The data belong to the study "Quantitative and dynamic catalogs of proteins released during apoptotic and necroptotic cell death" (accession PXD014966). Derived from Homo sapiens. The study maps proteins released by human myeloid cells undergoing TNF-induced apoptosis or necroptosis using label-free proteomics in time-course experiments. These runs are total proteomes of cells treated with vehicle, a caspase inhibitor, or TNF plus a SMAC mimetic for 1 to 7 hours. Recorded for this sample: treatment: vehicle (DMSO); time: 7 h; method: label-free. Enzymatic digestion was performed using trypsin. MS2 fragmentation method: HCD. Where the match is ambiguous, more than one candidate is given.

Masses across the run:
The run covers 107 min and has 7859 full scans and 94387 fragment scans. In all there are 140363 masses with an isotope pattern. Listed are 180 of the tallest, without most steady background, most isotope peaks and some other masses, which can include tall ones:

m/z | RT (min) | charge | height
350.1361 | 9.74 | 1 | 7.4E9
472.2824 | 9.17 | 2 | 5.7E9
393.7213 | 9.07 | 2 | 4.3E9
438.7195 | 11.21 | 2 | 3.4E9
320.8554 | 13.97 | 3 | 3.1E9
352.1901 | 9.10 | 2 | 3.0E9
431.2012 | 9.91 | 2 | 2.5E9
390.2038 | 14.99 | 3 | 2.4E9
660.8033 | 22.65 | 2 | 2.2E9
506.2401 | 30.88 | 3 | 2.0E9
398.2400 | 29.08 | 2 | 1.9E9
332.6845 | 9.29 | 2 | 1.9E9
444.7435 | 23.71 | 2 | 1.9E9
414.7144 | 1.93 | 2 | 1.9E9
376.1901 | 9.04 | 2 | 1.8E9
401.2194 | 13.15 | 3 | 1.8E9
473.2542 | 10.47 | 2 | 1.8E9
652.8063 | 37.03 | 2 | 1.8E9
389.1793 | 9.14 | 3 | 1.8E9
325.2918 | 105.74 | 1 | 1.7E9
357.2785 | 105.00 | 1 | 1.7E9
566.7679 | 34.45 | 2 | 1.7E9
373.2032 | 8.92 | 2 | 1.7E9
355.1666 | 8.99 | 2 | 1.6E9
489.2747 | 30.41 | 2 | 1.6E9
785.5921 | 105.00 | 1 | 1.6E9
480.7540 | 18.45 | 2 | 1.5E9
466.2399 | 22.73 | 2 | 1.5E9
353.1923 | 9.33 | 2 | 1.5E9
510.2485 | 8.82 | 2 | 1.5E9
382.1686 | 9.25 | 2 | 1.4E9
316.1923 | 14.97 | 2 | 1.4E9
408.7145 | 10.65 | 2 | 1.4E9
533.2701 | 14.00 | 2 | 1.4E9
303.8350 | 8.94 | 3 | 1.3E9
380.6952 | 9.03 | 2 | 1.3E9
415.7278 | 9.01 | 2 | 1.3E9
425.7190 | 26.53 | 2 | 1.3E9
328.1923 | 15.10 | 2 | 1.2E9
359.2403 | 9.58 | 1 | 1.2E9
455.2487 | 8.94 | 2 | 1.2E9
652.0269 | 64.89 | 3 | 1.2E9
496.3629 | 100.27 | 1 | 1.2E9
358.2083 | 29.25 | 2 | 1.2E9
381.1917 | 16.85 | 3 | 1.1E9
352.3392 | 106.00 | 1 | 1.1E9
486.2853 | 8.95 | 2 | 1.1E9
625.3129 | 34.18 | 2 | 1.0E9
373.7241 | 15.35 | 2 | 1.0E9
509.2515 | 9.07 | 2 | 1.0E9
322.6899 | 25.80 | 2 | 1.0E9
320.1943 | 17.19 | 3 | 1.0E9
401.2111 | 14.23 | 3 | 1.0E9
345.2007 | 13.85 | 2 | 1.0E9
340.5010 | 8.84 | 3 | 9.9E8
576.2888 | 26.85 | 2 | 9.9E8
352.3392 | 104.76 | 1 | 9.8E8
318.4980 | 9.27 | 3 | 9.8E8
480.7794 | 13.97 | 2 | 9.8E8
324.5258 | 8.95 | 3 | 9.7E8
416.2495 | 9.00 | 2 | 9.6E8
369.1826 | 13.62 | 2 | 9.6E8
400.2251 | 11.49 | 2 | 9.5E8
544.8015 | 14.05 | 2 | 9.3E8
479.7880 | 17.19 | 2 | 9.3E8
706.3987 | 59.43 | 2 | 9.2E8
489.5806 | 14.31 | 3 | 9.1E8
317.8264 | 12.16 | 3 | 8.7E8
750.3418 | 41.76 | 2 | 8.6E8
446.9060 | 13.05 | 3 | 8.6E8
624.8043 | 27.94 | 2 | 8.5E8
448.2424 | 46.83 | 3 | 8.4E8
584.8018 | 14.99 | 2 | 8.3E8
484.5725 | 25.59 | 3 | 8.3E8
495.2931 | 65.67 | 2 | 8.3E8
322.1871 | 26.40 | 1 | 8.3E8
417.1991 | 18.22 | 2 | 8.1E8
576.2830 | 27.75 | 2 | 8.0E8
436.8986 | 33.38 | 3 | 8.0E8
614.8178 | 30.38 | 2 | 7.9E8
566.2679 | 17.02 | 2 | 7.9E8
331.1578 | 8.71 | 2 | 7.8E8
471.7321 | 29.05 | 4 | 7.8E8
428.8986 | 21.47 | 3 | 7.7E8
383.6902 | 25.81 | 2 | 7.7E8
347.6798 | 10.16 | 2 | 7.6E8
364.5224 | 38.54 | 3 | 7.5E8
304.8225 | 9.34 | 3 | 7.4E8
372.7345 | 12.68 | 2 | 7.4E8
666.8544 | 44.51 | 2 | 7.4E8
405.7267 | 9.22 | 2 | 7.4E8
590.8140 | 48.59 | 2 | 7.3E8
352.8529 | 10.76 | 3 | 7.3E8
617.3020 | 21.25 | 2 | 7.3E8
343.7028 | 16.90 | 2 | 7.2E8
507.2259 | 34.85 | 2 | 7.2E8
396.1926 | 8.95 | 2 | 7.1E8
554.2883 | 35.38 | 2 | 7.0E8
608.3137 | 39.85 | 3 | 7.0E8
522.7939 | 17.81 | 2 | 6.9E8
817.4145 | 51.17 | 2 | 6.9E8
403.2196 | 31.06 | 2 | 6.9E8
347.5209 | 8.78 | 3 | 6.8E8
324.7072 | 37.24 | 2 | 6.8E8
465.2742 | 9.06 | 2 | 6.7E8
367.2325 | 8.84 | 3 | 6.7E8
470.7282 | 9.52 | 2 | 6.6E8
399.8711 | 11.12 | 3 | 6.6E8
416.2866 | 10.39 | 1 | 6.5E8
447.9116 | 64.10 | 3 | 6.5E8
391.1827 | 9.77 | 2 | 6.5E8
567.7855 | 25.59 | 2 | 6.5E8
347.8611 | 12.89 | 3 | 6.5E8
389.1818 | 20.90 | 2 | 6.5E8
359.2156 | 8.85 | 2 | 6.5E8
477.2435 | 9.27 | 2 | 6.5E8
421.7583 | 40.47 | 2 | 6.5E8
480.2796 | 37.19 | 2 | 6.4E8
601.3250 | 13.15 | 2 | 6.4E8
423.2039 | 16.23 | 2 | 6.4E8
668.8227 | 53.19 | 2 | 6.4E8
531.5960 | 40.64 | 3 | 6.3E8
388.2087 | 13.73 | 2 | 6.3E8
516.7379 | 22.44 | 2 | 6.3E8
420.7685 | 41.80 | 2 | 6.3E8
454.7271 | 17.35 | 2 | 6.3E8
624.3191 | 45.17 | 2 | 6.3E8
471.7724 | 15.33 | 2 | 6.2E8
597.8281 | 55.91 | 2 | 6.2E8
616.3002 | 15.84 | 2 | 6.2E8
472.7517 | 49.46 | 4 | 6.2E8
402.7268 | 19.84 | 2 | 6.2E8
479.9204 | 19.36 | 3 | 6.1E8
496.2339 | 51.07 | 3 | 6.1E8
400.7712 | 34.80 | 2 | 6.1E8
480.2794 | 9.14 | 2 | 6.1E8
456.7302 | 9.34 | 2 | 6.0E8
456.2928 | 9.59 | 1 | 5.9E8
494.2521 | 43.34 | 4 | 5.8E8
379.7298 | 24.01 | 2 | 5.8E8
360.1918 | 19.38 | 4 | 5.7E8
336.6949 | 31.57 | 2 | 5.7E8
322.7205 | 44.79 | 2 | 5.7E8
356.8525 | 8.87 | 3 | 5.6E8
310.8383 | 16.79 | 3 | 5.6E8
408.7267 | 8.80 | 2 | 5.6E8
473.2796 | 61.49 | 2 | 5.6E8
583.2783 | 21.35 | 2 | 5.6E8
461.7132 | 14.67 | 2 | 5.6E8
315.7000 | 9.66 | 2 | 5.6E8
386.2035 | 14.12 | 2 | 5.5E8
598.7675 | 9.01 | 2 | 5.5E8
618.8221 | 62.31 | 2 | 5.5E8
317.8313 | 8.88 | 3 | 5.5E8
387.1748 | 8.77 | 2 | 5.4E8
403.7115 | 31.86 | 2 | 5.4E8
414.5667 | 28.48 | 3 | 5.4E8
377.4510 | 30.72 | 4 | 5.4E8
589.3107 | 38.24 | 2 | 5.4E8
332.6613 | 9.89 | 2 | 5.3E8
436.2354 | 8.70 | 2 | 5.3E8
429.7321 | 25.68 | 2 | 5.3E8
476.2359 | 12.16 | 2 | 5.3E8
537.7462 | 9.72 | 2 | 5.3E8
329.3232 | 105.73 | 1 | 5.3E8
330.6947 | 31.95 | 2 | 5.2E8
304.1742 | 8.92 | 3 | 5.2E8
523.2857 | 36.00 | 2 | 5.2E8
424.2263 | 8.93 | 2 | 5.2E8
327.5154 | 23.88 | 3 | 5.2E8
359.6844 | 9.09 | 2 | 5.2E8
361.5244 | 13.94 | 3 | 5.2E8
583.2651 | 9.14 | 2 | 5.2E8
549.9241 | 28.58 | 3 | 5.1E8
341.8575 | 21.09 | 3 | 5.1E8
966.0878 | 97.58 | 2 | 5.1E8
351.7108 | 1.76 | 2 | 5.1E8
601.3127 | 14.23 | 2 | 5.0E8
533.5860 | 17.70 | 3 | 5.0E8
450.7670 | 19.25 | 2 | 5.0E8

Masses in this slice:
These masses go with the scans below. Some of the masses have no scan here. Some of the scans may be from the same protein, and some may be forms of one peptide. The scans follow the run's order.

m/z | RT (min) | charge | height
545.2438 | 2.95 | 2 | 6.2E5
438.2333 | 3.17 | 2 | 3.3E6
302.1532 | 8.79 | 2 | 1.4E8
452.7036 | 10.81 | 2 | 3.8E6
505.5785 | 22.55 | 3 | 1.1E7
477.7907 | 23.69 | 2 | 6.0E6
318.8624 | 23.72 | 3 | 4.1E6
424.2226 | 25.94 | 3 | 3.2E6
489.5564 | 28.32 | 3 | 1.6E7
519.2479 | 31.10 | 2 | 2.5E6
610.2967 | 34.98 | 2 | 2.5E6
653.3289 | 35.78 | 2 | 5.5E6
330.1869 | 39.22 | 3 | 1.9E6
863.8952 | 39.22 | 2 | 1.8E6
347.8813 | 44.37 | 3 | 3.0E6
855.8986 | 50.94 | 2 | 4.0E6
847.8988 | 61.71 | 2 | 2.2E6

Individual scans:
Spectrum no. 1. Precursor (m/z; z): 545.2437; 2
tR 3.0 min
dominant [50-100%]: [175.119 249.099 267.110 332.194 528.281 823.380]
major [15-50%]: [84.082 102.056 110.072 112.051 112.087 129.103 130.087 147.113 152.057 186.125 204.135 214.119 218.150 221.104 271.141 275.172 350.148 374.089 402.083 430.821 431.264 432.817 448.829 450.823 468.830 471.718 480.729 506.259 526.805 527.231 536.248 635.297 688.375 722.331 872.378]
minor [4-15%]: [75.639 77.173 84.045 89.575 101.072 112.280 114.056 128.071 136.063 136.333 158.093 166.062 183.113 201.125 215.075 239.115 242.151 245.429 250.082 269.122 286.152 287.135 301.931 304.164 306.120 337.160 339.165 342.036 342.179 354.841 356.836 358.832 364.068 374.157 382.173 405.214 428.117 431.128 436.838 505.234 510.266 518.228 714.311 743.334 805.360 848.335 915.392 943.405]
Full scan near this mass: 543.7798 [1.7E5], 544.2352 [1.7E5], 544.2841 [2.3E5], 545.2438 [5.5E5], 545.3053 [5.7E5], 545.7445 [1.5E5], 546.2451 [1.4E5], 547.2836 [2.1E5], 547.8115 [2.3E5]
Plausible peptides:
1. EHTSETTER | very high, 99%
Interpreted peaks: y1 175.119; y2 304.164; y3 405.214; y4 506.259; y5 635.297; y6 722.331; y7 823.380; y8(2+) 480.729; b2 267.110; y1-17 158.093; y2-18 286.152; y2-17 287.135; y7-18 805.360; y8-17 943.405; y8-18(2+) 471.718; b2-18 249.099; b3-18 350.148; a1 102.056; a2 239.115; p-18(2+) 536.248; imm(E-18) 84.045; imm(H) 110.072; imm(R-17) 112.087

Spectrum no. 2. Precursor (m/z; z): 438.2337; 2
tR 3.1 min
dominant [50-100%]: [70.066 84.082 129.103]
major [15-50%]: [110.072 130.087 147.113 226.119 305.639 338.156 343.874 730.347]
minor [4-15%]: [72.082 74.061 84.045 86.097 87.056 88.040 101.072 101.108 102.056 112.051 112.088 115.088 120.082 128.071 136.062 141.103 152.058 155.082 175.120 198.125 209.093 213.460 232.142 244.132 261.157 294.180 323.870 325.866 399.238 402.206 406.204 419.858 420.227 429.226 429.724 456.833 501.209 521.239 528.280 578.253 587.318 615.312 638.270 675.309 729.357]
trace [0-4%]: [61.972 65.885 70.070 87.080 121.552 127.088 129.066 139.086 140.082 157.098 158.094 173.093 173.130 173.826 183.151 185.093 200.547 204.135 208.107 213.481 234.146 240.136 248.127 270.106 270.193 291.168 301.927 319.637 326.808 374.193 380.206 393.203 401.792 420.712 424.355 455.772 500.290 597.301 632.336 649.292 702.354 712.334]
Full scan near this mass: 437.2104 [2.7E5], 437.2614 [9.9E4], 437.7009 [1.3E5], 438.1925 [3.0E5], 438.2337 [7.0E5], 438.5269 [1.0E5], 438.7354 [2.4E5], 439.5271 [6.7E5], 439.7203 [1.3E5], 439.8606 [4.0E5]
Plausible peptides:
1. RLEESNK | high, 95%
Interpreted peaks: y1 147.113; y2 261.157; b2 270.193; b3 399.238; b4 528.280; b5 615.312; b6 729.357; y1-18 129.103; y1-17 130.087; y2-17 244.132; b5-18 597.301; b6-17 712.334; a5 587.318; p-18(2+) 429.226; p-17(2+) 429.724; imm(E-18) 84.045; imm(K-17) 84.082; imm(L/I) 86.097; imm(N) 87.056; imm(K) 101.108; imm(E) 102.056; imm(R-17) 112.088
Looks chimeric with: DGRGDHPGDSGSR/3 at m/z 438.19, with y1 175.120; y4 406.204; b5 501.209; y6 578.253; b6 638.270; y7 675.309

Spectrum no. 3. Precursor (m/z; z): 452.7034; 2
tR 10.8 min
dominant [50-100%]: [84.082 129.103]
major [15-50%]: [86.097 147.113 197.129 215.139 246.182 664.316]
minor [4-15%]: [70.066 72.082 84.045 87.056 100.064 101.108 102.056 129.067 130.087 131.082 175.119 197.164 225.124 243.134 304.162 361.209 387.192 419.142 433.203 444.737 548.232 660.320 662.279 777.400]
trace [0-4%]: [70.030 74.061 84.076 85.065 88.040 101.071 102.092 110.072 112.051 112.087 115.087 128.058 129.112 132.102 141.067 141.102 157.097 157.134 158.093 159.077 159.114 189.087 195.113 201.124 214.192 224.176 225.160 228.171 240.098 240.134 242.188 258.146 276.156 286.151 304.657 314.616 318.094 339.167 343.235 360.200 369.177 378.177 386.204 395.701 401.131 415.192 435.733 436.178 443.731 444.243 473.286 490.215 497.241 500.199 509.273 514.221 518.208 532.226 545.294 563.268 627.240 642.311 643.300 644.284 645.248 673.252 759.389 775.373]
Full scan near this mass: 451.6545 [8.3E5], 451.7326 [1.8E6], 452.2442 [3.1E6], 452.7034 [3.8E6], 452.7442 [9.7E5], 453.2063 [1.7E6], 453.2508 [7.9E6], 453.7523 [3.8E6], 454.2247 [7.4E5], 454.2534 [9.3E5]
Plausible peptides:
1. ELNDEER | very high, 99%
Interpreted peaks: y1 175.119; y2 304.162; y3 433.203; y4 548.232; y5 662.279; b2 243.134; y1-17 158.093; y2-18 286.151; y3-18 415.192; y5-17 645.248; b2-18 225.124; b3-18 339.167; a1 102.056; a2 215.139; imm(E-18) 84.045; imm(L/I) 86.097; imm(N) 87.056; imm(D) 88.040; imm(R-17) 112.087

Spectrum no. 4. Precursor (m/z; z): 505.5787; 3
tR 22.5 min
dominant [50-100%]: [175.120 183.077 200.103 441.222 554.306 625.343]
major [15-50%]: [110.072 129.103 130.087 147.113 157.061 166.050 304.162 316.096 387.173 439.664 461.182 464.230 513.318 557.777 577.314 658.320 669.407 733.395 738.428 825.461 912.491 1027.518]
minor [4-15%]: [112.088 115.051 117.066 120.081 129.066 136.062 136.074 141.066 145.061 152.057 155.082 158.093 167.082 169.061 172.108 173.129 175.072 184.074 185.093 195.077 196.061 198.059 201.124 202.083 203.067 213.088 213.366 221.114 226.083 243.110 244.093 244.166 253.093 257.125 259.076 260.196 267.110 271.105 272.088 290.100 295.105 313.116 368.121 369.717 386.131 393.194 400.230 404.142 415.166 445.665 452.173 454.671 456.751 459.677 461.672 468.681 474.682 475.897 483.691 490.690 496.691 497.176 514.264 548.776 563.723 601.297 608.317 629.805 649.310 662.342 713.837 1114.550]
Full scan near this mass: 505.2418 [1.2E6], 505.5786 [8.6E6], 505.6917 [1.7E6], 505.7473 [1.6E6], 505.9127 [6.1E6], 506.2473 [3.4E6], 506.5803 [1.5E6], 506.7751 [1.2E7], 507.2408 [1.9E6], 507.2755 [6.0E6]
Plausible peptides:
1. AQGGSSDSSLALHER | very high, 99%
Interpreted peaks: y1 175.120; y2 304.162; y3 441.222; y3(2+) 221.114; y4 554.306; y5 625.343; y6 738.428; y6(2+) 369.717; y7 825.461; y8 912.491; y8(2+) 456.751; y9 1027.518; y9(2+) 514.264; y10 1114.550; y10(2+) 557.777; y11(2+) 601.297; y12(2+) 629.805; y13(2+) 658.320; b2 200.103; b3 257.125; y1-17 158.093; y5-17 608.317; y10-18(2+) 548.776; y13-18(2+) 649.310; y14-17(2+) 713.837; b2-17 183.077; a2 172.108; internal-GG 115.051; internal-GS-28 117.066; internal-GS 145.061; internal-SS-18 157.061; internal-SL-28 173.129; internal-SS 175.072; internal-GGS-18 184.074; internal-SL 201.124; internal-GGS 202.083; internal-SD 203.067; internal-QGG 243.110; internal-HE 267.110; internal-SSD-18 272.088; internal-SSD 290.100; imm(H) 110.072; imm(R-17) 112.088

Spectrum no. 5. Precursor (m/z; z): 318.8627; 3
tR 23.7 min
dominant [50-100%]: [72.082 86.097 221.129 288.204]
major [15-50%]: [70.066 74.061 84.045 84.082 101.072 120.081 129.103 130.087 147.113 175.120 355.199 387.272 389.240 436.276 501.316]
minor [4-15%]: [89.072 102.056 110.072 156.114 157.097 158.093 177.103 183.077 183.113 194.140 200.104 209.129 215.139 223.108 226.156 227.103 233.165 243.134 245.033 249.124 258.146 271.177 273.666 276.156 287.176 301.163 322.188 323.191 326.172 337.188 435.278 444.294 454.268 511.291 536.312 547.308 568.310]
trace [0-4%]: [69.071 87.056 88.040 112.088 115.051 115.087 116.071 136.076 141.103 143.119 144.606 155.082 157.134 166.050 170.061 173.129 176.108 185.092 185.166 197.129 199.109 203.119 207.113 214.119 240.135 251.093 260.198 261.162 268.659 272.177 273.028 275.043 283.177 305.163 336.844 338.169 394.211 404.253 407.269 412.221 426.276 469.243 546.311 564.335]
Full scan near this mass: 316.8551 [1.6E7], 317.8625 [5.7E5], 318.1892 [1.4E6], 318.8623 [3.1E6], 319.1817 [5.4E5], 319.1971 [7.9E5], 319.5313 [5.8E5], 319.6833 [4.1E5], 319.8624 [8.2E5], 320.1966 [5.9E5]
Plausible peptides:
1. KPEVGGVIR | very high, 99%
Interpreted peaks: y1 175.120; y2 288.204; y2(2+) 144.606; y3 387.272; y3(2+) 194.140; y4 444.294; y5 501.316; b2 226.156; b3 355.199; b4 454.268; b5 511.291; b6 568.310; y1-17 158.093; y2-17 271.177; b2-17 209.129; b3-18 337.188; b3-17 338.169; internal-GG-28 87.056; internal-GG 115.051; internal-VG-28 129.103; internal-VG 157.097; internal-PE-28 199.109; internal-VGG 214.119; internal-PE 227.103; internal-PEV 326.172; imm(P) 70.066; imm(V) 72.082; imm(E-18) 84.045; imm(K-17) 84.082; imm(L/I) 86.097; imm(E) 102.056; imm(R-17) 112.088

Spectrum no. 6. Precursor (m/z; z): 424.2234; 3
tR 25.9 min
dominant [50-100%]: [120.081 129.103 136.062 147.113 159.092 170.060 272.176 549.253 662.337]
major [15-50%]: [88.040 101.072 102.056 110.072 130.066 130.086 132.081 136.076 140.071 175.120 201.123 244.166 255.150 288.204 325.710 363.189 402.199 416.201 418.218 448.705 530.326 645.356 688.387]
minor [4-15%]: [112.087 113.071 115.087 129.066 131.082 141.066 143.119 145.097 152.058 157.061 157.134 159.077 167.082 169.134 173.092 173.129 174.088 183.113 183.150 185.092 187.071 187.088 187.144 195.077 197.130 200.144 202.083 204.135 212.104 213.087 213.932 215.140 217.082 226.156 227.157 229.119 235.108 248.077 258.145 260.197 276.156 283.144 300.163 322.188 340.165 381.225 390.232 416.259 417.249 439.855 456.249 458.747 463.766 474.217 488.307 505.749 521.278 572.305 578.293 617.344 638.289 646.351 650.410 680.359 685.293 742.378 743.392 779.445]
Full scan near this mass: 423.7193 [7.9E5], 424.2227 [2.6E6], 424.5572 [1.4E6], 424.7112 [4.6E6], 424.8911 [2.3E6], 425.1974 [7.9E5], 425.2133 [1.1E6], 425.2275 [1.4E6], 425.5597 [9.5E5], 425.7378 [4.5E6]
Plausible peptides:
1. QTDFEHRIPK | very high, 99%
Interpreted peaks: y1 147.113; y2 244.166; y5 650.410; y5(2+) 325.710; y6 779.445; y6(2+) 390.232; y7(2+) 463.766; y8(2+) 521.278; y1-18 129.103; y1-17 130.086; y2-18 226.156; y6-18(2+) 381.225; b2-18 212.104; b2-17 213.087; b7-18(2+) 448.705; a1 101.072; p-18(3+) 418.218; imm(D) 88.040; imm(E) 102.056; imm(H) 110.072; imm(R-17) 112.087; imm(F) 120.081

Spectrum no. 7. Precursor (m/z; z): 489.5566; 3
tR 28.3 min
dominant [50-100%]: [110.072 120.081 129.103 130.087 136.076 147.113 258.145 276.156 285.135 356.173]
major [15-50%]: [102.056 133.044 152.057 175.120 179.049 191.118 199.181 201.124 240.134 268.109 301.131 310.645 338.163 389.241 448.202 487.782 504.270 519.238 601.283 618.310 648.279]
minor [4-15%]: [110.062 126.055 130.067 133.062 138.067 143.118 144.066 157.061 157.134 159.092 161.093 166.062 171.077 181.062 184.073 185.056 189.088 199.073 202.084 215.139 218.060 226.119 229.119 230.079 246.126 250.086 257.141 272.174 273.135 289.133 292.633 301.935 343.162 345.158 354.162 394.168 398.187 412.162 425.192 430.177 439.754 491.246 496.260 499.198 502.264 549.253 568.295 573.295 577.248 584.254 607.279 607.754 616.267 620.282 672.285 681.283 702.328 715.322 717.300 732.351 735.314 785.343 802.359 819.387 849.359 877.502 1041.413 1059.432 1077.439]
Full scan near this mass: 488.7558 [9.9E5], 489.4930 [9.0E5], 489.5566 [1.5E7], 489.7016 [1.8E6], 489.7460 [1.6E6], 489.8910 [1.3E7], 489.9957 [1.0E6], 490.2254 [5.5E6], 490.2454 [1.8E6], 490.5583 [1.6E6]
Plausible peptides:
1. AFHYESNNDLEK | very high, 99%
Interpreted peaks: y1 147.113; y2 276.156; y3 389.241; y4 504.270; y5 618.310; y6 732.351; y7 819.387; b3 356.173; b4 519.238; b5 648.279; b6 735.314; b7 849.359; y1-18 129.103; y1-17 130.087; y2-18 258.145; y2-17(2+) 130.067; y5-17 601.283; y6-17 715.322; y7-17 802.359; y10-17(2+) 616.267; b3-18 338.163; b6-18 717.300; a2 191.118; a5 620.282; internal-SN-18 184.073; internal-DL-28 201.124; internal-SN 202.084; internal-DL 229.119; internal-ND 230.079; internal-FH-28 257.141; internal-HY-28 273.135; internal-FH 285.135; internal-HY 301.131; internal-NDL 343.162; internal-HYE-18 412.162; internal-HYE 430.177; internal-FHY 448.202; imm(E) 102.056; imm(H) 110.072; imm(F) 120.081; imm(Y) 136.076

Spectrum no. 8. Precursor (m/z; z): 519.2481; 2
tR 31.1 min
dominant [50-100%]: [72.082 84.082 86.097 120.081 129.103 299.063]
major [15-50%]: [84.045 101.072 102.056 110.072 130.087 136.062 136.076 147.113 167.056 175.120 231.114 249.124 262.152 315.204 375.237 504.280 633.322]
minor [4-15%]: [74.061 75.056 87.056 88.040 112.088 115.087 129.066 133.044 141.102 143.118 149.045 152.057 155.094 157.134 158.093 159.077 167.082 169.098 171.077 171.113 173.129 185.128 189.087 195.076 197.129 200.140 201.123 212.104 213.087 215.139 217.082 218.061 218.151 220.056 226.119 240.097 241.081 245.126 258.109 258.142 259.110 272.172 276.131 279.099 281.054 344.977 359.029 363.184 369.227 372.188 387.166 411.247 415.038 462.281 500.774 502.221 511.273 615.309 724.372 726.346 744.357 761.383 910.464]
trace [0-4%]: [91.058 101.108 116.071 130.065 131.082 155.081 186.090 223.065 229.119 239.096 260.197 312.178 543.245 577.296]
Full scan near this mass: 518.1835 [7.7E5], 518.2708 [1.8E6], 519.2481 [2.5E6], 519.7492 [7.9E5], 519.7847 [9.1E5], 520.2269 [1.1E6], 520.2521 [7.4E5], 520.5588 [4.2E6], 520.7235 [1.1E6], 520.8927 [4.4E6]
Plausible peptides:
1. EFQEELSR | very high, 99%
Interpreted peaks: y1 175.120; y2 262.152; y3 375.237; y4 504.280; y5 633.322; y6 761.383; y1-17 158.093; y2-17 245.126; y5-18 615.309; y6-17 744.357; y6-18(2+) 372.188; b2-18 259.110; b3-18 387.166; a1 102.056; a2 249.124; imm(E-18) 84.045; imm(L/I) 86.097; imm(Q) 101.072; imm(R-17) 112.088; imm(F) 120.081

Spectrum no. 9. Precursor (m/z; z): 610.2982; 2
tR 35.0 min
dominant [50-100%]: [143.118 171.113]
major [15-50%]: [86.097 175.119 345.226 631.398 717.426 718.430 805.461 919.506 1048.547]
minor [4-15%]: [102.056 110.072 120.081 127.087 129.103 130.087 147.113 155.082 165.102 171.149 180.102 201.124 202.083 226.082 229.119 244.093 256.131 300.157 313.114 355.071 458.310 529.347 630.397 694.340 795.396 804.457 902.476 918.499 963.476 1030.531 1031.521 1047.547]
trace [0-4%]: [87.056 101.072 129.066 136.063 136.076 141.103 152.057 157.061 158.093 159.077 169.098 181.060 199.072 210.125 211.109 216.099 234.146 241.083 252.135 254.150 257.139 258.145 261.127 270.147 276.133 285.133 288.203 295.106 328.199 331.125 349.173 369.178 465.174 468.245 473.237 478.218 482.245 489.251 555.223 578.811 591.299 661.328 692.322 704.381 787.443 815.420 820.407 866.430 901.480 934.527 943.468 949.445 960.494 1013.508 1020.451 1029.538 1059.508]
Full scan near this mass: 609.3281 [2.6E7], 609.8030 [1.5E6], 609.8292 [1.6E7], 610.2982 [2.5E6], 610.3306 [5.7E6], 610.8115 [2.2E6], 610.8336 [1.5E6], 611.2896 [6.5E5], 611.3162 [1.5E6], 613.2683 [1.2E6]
Plausible peptides:
1. GPTPATPESFSK selected as M+1 | moderate, 75%
Interpreted peaks: y1 147.113; y2 234.146; y4 468.245; y6 694.340; y7 795.396; y8 866.430; y9 963.476; y9(2+) 482.245; b2 155.082; b3 256.131; y1-18 129.103; y1-17 130.087; y9-18(2+) 473.237; a2 127.087; imm(E) 102.056; imm(F) 120.081

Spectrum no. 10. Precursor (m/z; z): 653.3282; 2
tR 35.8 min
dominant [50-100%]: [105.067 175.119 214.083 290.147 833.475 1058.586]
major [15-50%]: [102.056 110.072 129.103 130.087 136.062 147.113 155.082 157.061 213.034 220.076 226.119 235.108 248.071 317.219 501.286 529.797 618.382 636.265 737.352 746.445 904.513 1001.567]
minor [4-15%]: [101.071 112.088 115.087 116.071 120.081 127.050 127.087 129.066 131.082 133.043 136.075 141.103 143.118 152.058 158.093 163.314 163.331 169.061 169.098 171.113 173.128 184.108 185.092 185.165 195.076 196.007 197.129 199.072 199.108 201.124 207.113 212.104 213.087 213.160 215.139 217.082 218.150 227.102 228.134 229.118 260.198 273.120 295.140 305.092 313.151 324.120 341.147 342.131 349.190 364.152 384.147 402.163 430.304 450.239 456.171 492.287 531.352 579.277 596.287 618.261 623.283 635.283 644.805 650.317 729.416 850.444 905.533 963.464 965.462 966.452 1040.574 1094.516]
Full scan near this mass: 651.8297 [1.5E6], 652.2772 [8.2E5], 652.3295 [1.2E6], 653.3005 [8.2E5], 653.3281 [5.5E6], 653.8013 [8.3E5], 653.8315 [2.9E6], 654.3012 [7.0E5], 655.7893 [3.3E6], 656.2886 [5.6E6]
Plausible peptides:
1. SC[+57.0215]GPASQSTLGLK | very high, 99%
Interpreted peaks: y1 147.113; y2 260.198; y3 317.219; y4 430.304; y5 531.352; y6 618.382; y7 746.445; y8 833.475; y9 904.513; y10 1001.567; y10(2+) 501.286; y11 1058.586; y11(2+) 529.797; b2 248.071; b3 305.092; y1-18 129.103; y1-17 130.087; y7-17 729.416; y11-18 1040.574; a2 220.076; internal-GPA 226.119; internal-GPAS 313.151; imm(Q) 101.071; imm(C(cam)) 133.043

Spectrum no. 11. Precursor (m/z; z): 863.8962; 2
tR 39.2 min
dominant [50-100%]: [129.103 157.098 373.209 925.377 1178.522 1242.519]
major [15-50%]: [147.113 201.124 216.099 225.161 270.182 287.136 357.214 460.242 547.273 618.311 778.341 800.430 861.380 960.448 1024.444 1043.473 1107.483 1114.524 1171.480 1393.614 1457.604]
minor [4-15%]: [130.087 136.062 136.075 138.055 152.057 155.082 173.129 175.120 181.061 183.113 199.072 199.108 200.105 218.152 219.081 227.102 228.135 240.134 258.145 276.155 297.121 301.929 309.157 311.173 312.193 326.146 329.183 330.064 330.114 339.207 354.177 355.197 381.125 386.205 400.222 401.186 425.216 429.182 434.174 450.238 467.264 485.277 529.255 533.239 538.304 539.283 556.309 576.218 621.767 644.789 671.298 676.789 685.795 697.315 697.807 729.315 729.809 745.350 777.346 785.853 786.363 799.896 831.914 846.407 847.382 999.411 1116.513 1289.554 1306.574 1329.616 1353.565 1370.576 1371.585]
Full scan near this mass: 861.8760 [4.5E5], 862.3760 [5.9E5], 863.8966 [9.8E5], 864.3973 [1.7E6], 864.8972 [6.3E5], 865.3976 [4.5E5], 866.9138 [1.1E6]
Plausible peptides:
1. GVLSQAM[+15.9949]VM[+15.9949]C[+57.0215]ASSPEK | very high, 99%
Interpreted peaks: y1 147.113; y2 276.155; y3 373.209; y4 460.242; y5 547.273; y6 618.311; y7 778.341; y8 925.377; y9 1024.444; y10 1171.480; y11 1242.519; y11(2+) 621.767; y12 1370.576; y12(2+) 685.795; y13 1457.604; y13(2+) 729.315; y14(2+) 785.853; b2 157.098; b3 270.182; b4 357.214; b5 485.277; b6 556.309; y1-17 130.087; y2-18 258.145; y3-18 355.197; y8-64 861.380; y9-64 960.448; y10-64 1107.483; y11-64 1178.522; y12-64 1306.574; y12-18(2+) 676.789; y13-64 1393.614; b4-18 339.207; b5-18 467.264; b6-18 538.304; b6-17 539.283; b11-64 1116.513; a2 129.103; internal-LS-28 173.129; internal-LS-18 183.113; internal-PE-28 199.108; internal-QA 200.105; internal-LS 201.124; internal-SQ 216.099; internal-AM[+15.9949] 219.081; internal-PE 227.102; internal-SQA 287.136; internal-LSQ-18 311.173; internal-LSQ 329.183; internal-LSQA 400.222; internal-SQAM[+15.9949] 434.174; y12 iso1 1371.585

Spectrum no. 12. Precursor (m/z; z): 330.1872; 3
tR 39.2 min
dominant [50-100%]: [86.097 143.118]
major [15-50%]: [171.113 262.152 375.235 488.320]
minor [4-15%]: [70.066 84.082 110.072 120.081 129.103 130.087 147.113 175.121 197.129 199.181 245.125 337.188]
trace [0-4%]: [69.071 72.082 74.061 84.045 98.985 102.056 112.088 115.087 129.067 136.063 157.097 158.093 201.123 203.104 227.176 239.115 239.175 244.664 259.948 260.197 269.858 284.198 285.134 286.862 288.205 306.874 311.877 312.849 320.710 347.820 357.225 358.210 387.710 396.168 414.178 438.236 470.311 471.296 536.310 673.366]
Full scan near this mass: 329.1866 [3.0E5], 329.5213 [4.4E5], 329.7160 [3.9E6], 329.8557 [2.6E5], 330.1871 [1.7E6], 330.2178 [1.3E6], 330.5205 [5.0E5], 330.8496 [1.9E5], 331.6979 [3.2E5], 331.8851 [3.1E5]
Plausible peptides:
1. ITTHFELK | very high, 99%
Interpreted peaks: y1 147.113; y1(2+) 74.061; y2 260.197; y4 536.310; y5 673.366; y5(2+) 337.188; y6(2+) 387.710; y7(2+) 438.236; y1-18 129.103; y1-17 130.087; b2-18 197.129; internal-HFE-18 396.168; internal-HFE 414.178; imm(E-18) 84.045; imm(K-17) 84.082; imm(L/I) 86.097; imm(E) 102.056; imm(H) 110.072; imm(F) 120.081

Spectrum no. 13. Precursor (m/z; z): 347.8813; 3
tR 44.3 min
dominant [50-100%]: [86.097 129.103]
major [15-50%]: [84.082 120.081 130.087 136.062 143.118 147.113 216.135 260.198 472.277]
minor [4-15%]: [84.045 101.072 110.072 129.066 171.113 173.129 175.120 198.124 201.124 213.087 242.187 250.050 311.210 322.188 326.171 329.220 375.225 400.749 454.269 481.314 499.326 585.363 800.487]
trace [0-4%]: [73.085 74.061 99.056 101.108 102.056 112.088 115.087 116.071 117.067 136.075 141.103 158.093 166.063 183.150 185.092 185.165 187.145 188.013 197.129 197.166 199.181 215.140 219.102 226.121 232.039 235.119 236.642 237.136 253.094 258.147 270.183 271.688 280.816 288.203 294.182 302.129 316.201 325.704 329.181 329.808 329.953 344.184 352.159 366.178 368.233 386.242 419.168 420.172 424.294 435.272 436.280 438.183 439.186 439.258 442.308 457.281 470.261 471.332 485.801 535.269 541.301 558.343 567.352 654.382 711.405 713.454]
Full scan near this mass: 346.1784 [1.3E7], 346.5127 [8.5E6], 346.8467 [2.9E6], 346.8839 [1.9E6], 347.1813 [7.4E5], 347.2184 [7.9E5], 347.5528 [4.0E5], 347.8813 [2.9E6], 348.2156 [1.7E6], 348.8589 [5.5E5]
Plausible peptides:
1. AGLSKLPDLK | very high, 99%
Interpreted peaks: y1 147.113; y1(2+) 74.061; y2 260.198; y3 375.225; y4 472.277; y4(2+) 236.642; y5 585.363; y6 713.454; y7 800.487; y7(2+) 400.749; y9(2+) 485.801; b2 129.066; b4 329.181; b5 457.281; y1-18 129.103; y1-17 130.087; y2-18 242.187; y4-18 454.269; y5-18 567.352; a2 101.072; internal-GL-28 143.118; internal-GL 171.113; internal-LS-28 173.129; internal-PD-28 185.092; internal-SK-18 198.124; internal-LS 201.124; internal-PD 213.087; internal-SK 216.135; internal-GLS 258.147; internal-LSK-18 311.210; internal-LPD 326.171; internal-LSK 329.220; internal-GLSK 386.242; internal-LPDL 439.258; imm(K-17) 84.082; imm(L/I) 86.097; imm(K) 101.108

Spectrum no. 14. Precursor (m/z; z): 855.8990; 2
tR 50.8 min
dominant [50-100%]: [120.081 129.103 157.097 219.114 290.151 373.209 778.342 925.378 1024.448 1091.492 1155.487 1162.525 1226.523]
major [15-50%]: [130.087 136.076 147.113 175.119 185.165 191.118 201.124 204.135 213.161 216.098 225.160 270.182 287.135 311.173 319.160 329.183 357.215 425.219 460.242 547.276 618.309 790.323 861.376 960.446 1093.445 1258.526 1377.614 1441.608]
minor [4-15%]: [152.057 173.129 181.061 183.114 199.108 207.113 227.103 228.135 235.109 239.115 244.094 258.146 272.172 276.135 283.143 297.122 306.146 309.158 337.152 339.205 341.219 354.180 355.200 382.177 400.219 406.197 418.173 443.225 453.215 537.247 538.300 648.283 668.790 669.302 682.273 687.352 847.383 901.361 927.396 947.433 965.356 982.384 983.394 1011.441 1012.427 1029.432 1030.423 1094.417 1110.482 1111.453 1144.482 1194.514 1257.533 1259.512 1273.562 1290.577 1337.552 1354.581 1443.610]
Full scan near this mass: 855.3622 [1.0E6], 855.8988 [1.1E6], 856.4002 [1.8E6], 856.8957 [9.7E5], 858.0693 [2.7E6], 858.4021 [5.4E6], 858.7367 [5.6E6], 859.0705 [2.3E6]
Relative to scan 11, the neutral mass is about 15.99 Da lighter. The peaks in common include that scan's y1, y3, y4, y5, y6, y7, y8 and y9. Shifted by that mass: that scan's y10 to 1155.487, y11 to 1226.523, y12 to 1354.581, y13 to 1441.608.
Plausible peptides:
1. GVLSQAMVM[+15.9949]C[+57.0215]ASSPEK | very high, 99%
Interpreted peaks: y1 147.113; y3 373.209; y4 460.242; y5 547.276; y6 618.309; y7 778.342; y8 925.378; y9 1024.448; y10 1155.487; y11 1226.523; y12 1354.581; y13 1441.608; b2 157.097; b3 270.182; b4 357.215; b7 687.352; y1-17 130.087; y2-18 258.146; y3-18 355.200; y8-64 861.376; y9-64 960.446; y10-64 1091.492; y11-64 1162.525; y12-64 1290.577; y12-17 1337.552; y12-18(2+) 668.790; y13-64 1377.614; b4-18 339.205; b6-18 538.300; a2 129.103; p-17(2+) 847.383; internal-SQA 287.135; internal-LSQ-18 311.173; internal-LSQ 329.183; internal-LSQA 400.219; internal-SQAM 418.173

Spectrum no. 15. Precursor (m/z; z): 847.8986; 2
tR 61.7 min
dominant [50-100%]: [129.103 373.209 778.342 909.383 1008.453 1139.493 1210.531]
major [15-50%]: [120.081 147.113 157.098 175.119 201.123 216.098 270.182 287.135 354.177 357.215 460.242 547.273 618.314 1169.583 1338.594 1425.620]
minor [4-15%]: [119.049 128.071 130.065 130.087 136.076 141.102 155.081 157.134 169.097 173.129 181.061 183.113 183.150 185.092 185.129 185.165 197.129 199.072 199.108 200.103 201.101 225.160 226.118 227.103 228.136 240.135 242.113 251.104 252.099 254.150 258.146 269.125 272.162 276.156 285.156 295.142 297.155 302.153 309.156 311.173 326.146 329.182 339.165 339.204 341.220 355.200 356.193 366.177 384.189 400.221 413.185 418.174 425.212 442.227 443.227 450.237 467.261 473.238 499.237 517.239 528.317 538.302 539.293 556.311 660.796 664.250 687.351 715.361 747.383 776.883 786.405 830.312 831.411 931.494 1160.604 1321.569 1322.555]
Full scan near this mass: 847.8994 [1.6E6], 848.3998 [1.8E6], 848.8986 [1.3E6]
Compared with scan 14, the neutral mass is about 16.00 Da lighter. Recurring here: scan 14's b4, b7, y1, y3, y4, y5, y6 and y7. Shifted by that mass: scan 14's y8 to 909.383, y9 to 1008.453, y10 to 1139.493, y11 to 1210.531, y12 to 1338.594.
Plausible peptides:
1. GVLSQAMVMC[+57.0215]ASSPEK | very high, 99%
Interpreted peaks: y1 147.113; y2 276.156; y3 373.209; y4 460.242; y5 547.273; y6 618.314; y7 778.342; y8 909.383; y9 1008.453; y10 1139.493; y11 1210.531; y12 1338.594; y13 1425.620; b2 157.098; b3 270.182; b4 357.215; b6 556.311; b7 687.351; y1-17 130.087; y2-18 258.146; y3-18 355.200; y4-18 442.227; y12-17 1321.569; y12-18(2+) 660.796; b4-18 339.204; b5-18 467.261; b6-18 538.302; a2 129.103; a6 528.317; internal-LS-28 173.129; internal-LS-18 183.113; internal-SP 185.092; internal-PE-28 199.108; internal-QA 200.103; internal-LS 201.123; internal-SQ 216.098; internal-PE 227.103; internal-SQA-18 269.125; internal-SQA 287.135; internal-AMV 302.153; internal-LSQ-18 311.173; internal-LSQ 329.182; internal-LSQA 400.221; internal-SQAM 418.174

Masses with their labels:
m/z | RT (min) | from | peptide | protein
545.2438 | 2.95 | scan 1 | EHTSETTER | CENPF
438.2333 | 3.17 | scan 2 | RLEESNK | GOLGA3
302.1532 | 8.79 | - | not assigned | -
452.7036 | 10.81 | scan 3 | ELNDEER | UBE4A
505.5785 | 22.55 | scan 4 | AQGGSSDSSLALHER | GOLGA3
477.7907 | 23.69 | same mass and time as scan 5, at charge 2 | KPEVGGVIR | MRPL11
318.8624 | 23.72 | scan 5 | KPEVGGVIR | MRPL11
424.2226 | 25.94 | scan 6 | QTDFEHRIPK | PFKP (or a close relative)
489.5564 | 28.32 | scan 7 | AFHYESNNDLEK | ARHGAP45
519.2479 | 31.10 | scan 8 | EFQEELSR | CENPF
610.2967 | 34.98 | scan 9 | GPTPATPESFSK selected as M+1 (uncertain) | CENPF, if the peptide is right
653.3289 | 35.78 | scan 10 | SC[+57.0215]GPASQSTLGLK | NUSAP1
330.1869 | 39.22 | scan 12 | ITTHFELK | AK3
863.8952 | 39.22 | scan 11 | GVLSQAM[+15.9949]VM[+15.9949]C[+57.0215]ASSPEK | AIMP1
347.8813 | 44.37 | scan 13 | AGLSKLPDLK | TOMM20
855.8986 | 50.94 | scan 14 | GVLSQAMVM[+15.9949]C[+57.0215]ASSPEK | AIMP1
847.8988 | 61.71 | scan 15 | GVLSQAMVMC[+57.0215]ASSPEK | AIMP1

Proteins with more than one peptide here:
- Scans 1 and 8: 2 peptides of Centromere protein F (CENPF, P49454). These scans cover residues 395-402 and 1676-1684 of its 3114 residues. Scan 9 may belong here too.
- Scans 2 and 4: 2 peptides of Golgin subfamily A member 3 (GOLGA3, Q08378). These scans cover residues 1029-1043 and 1102-1108 of its 1498 residues.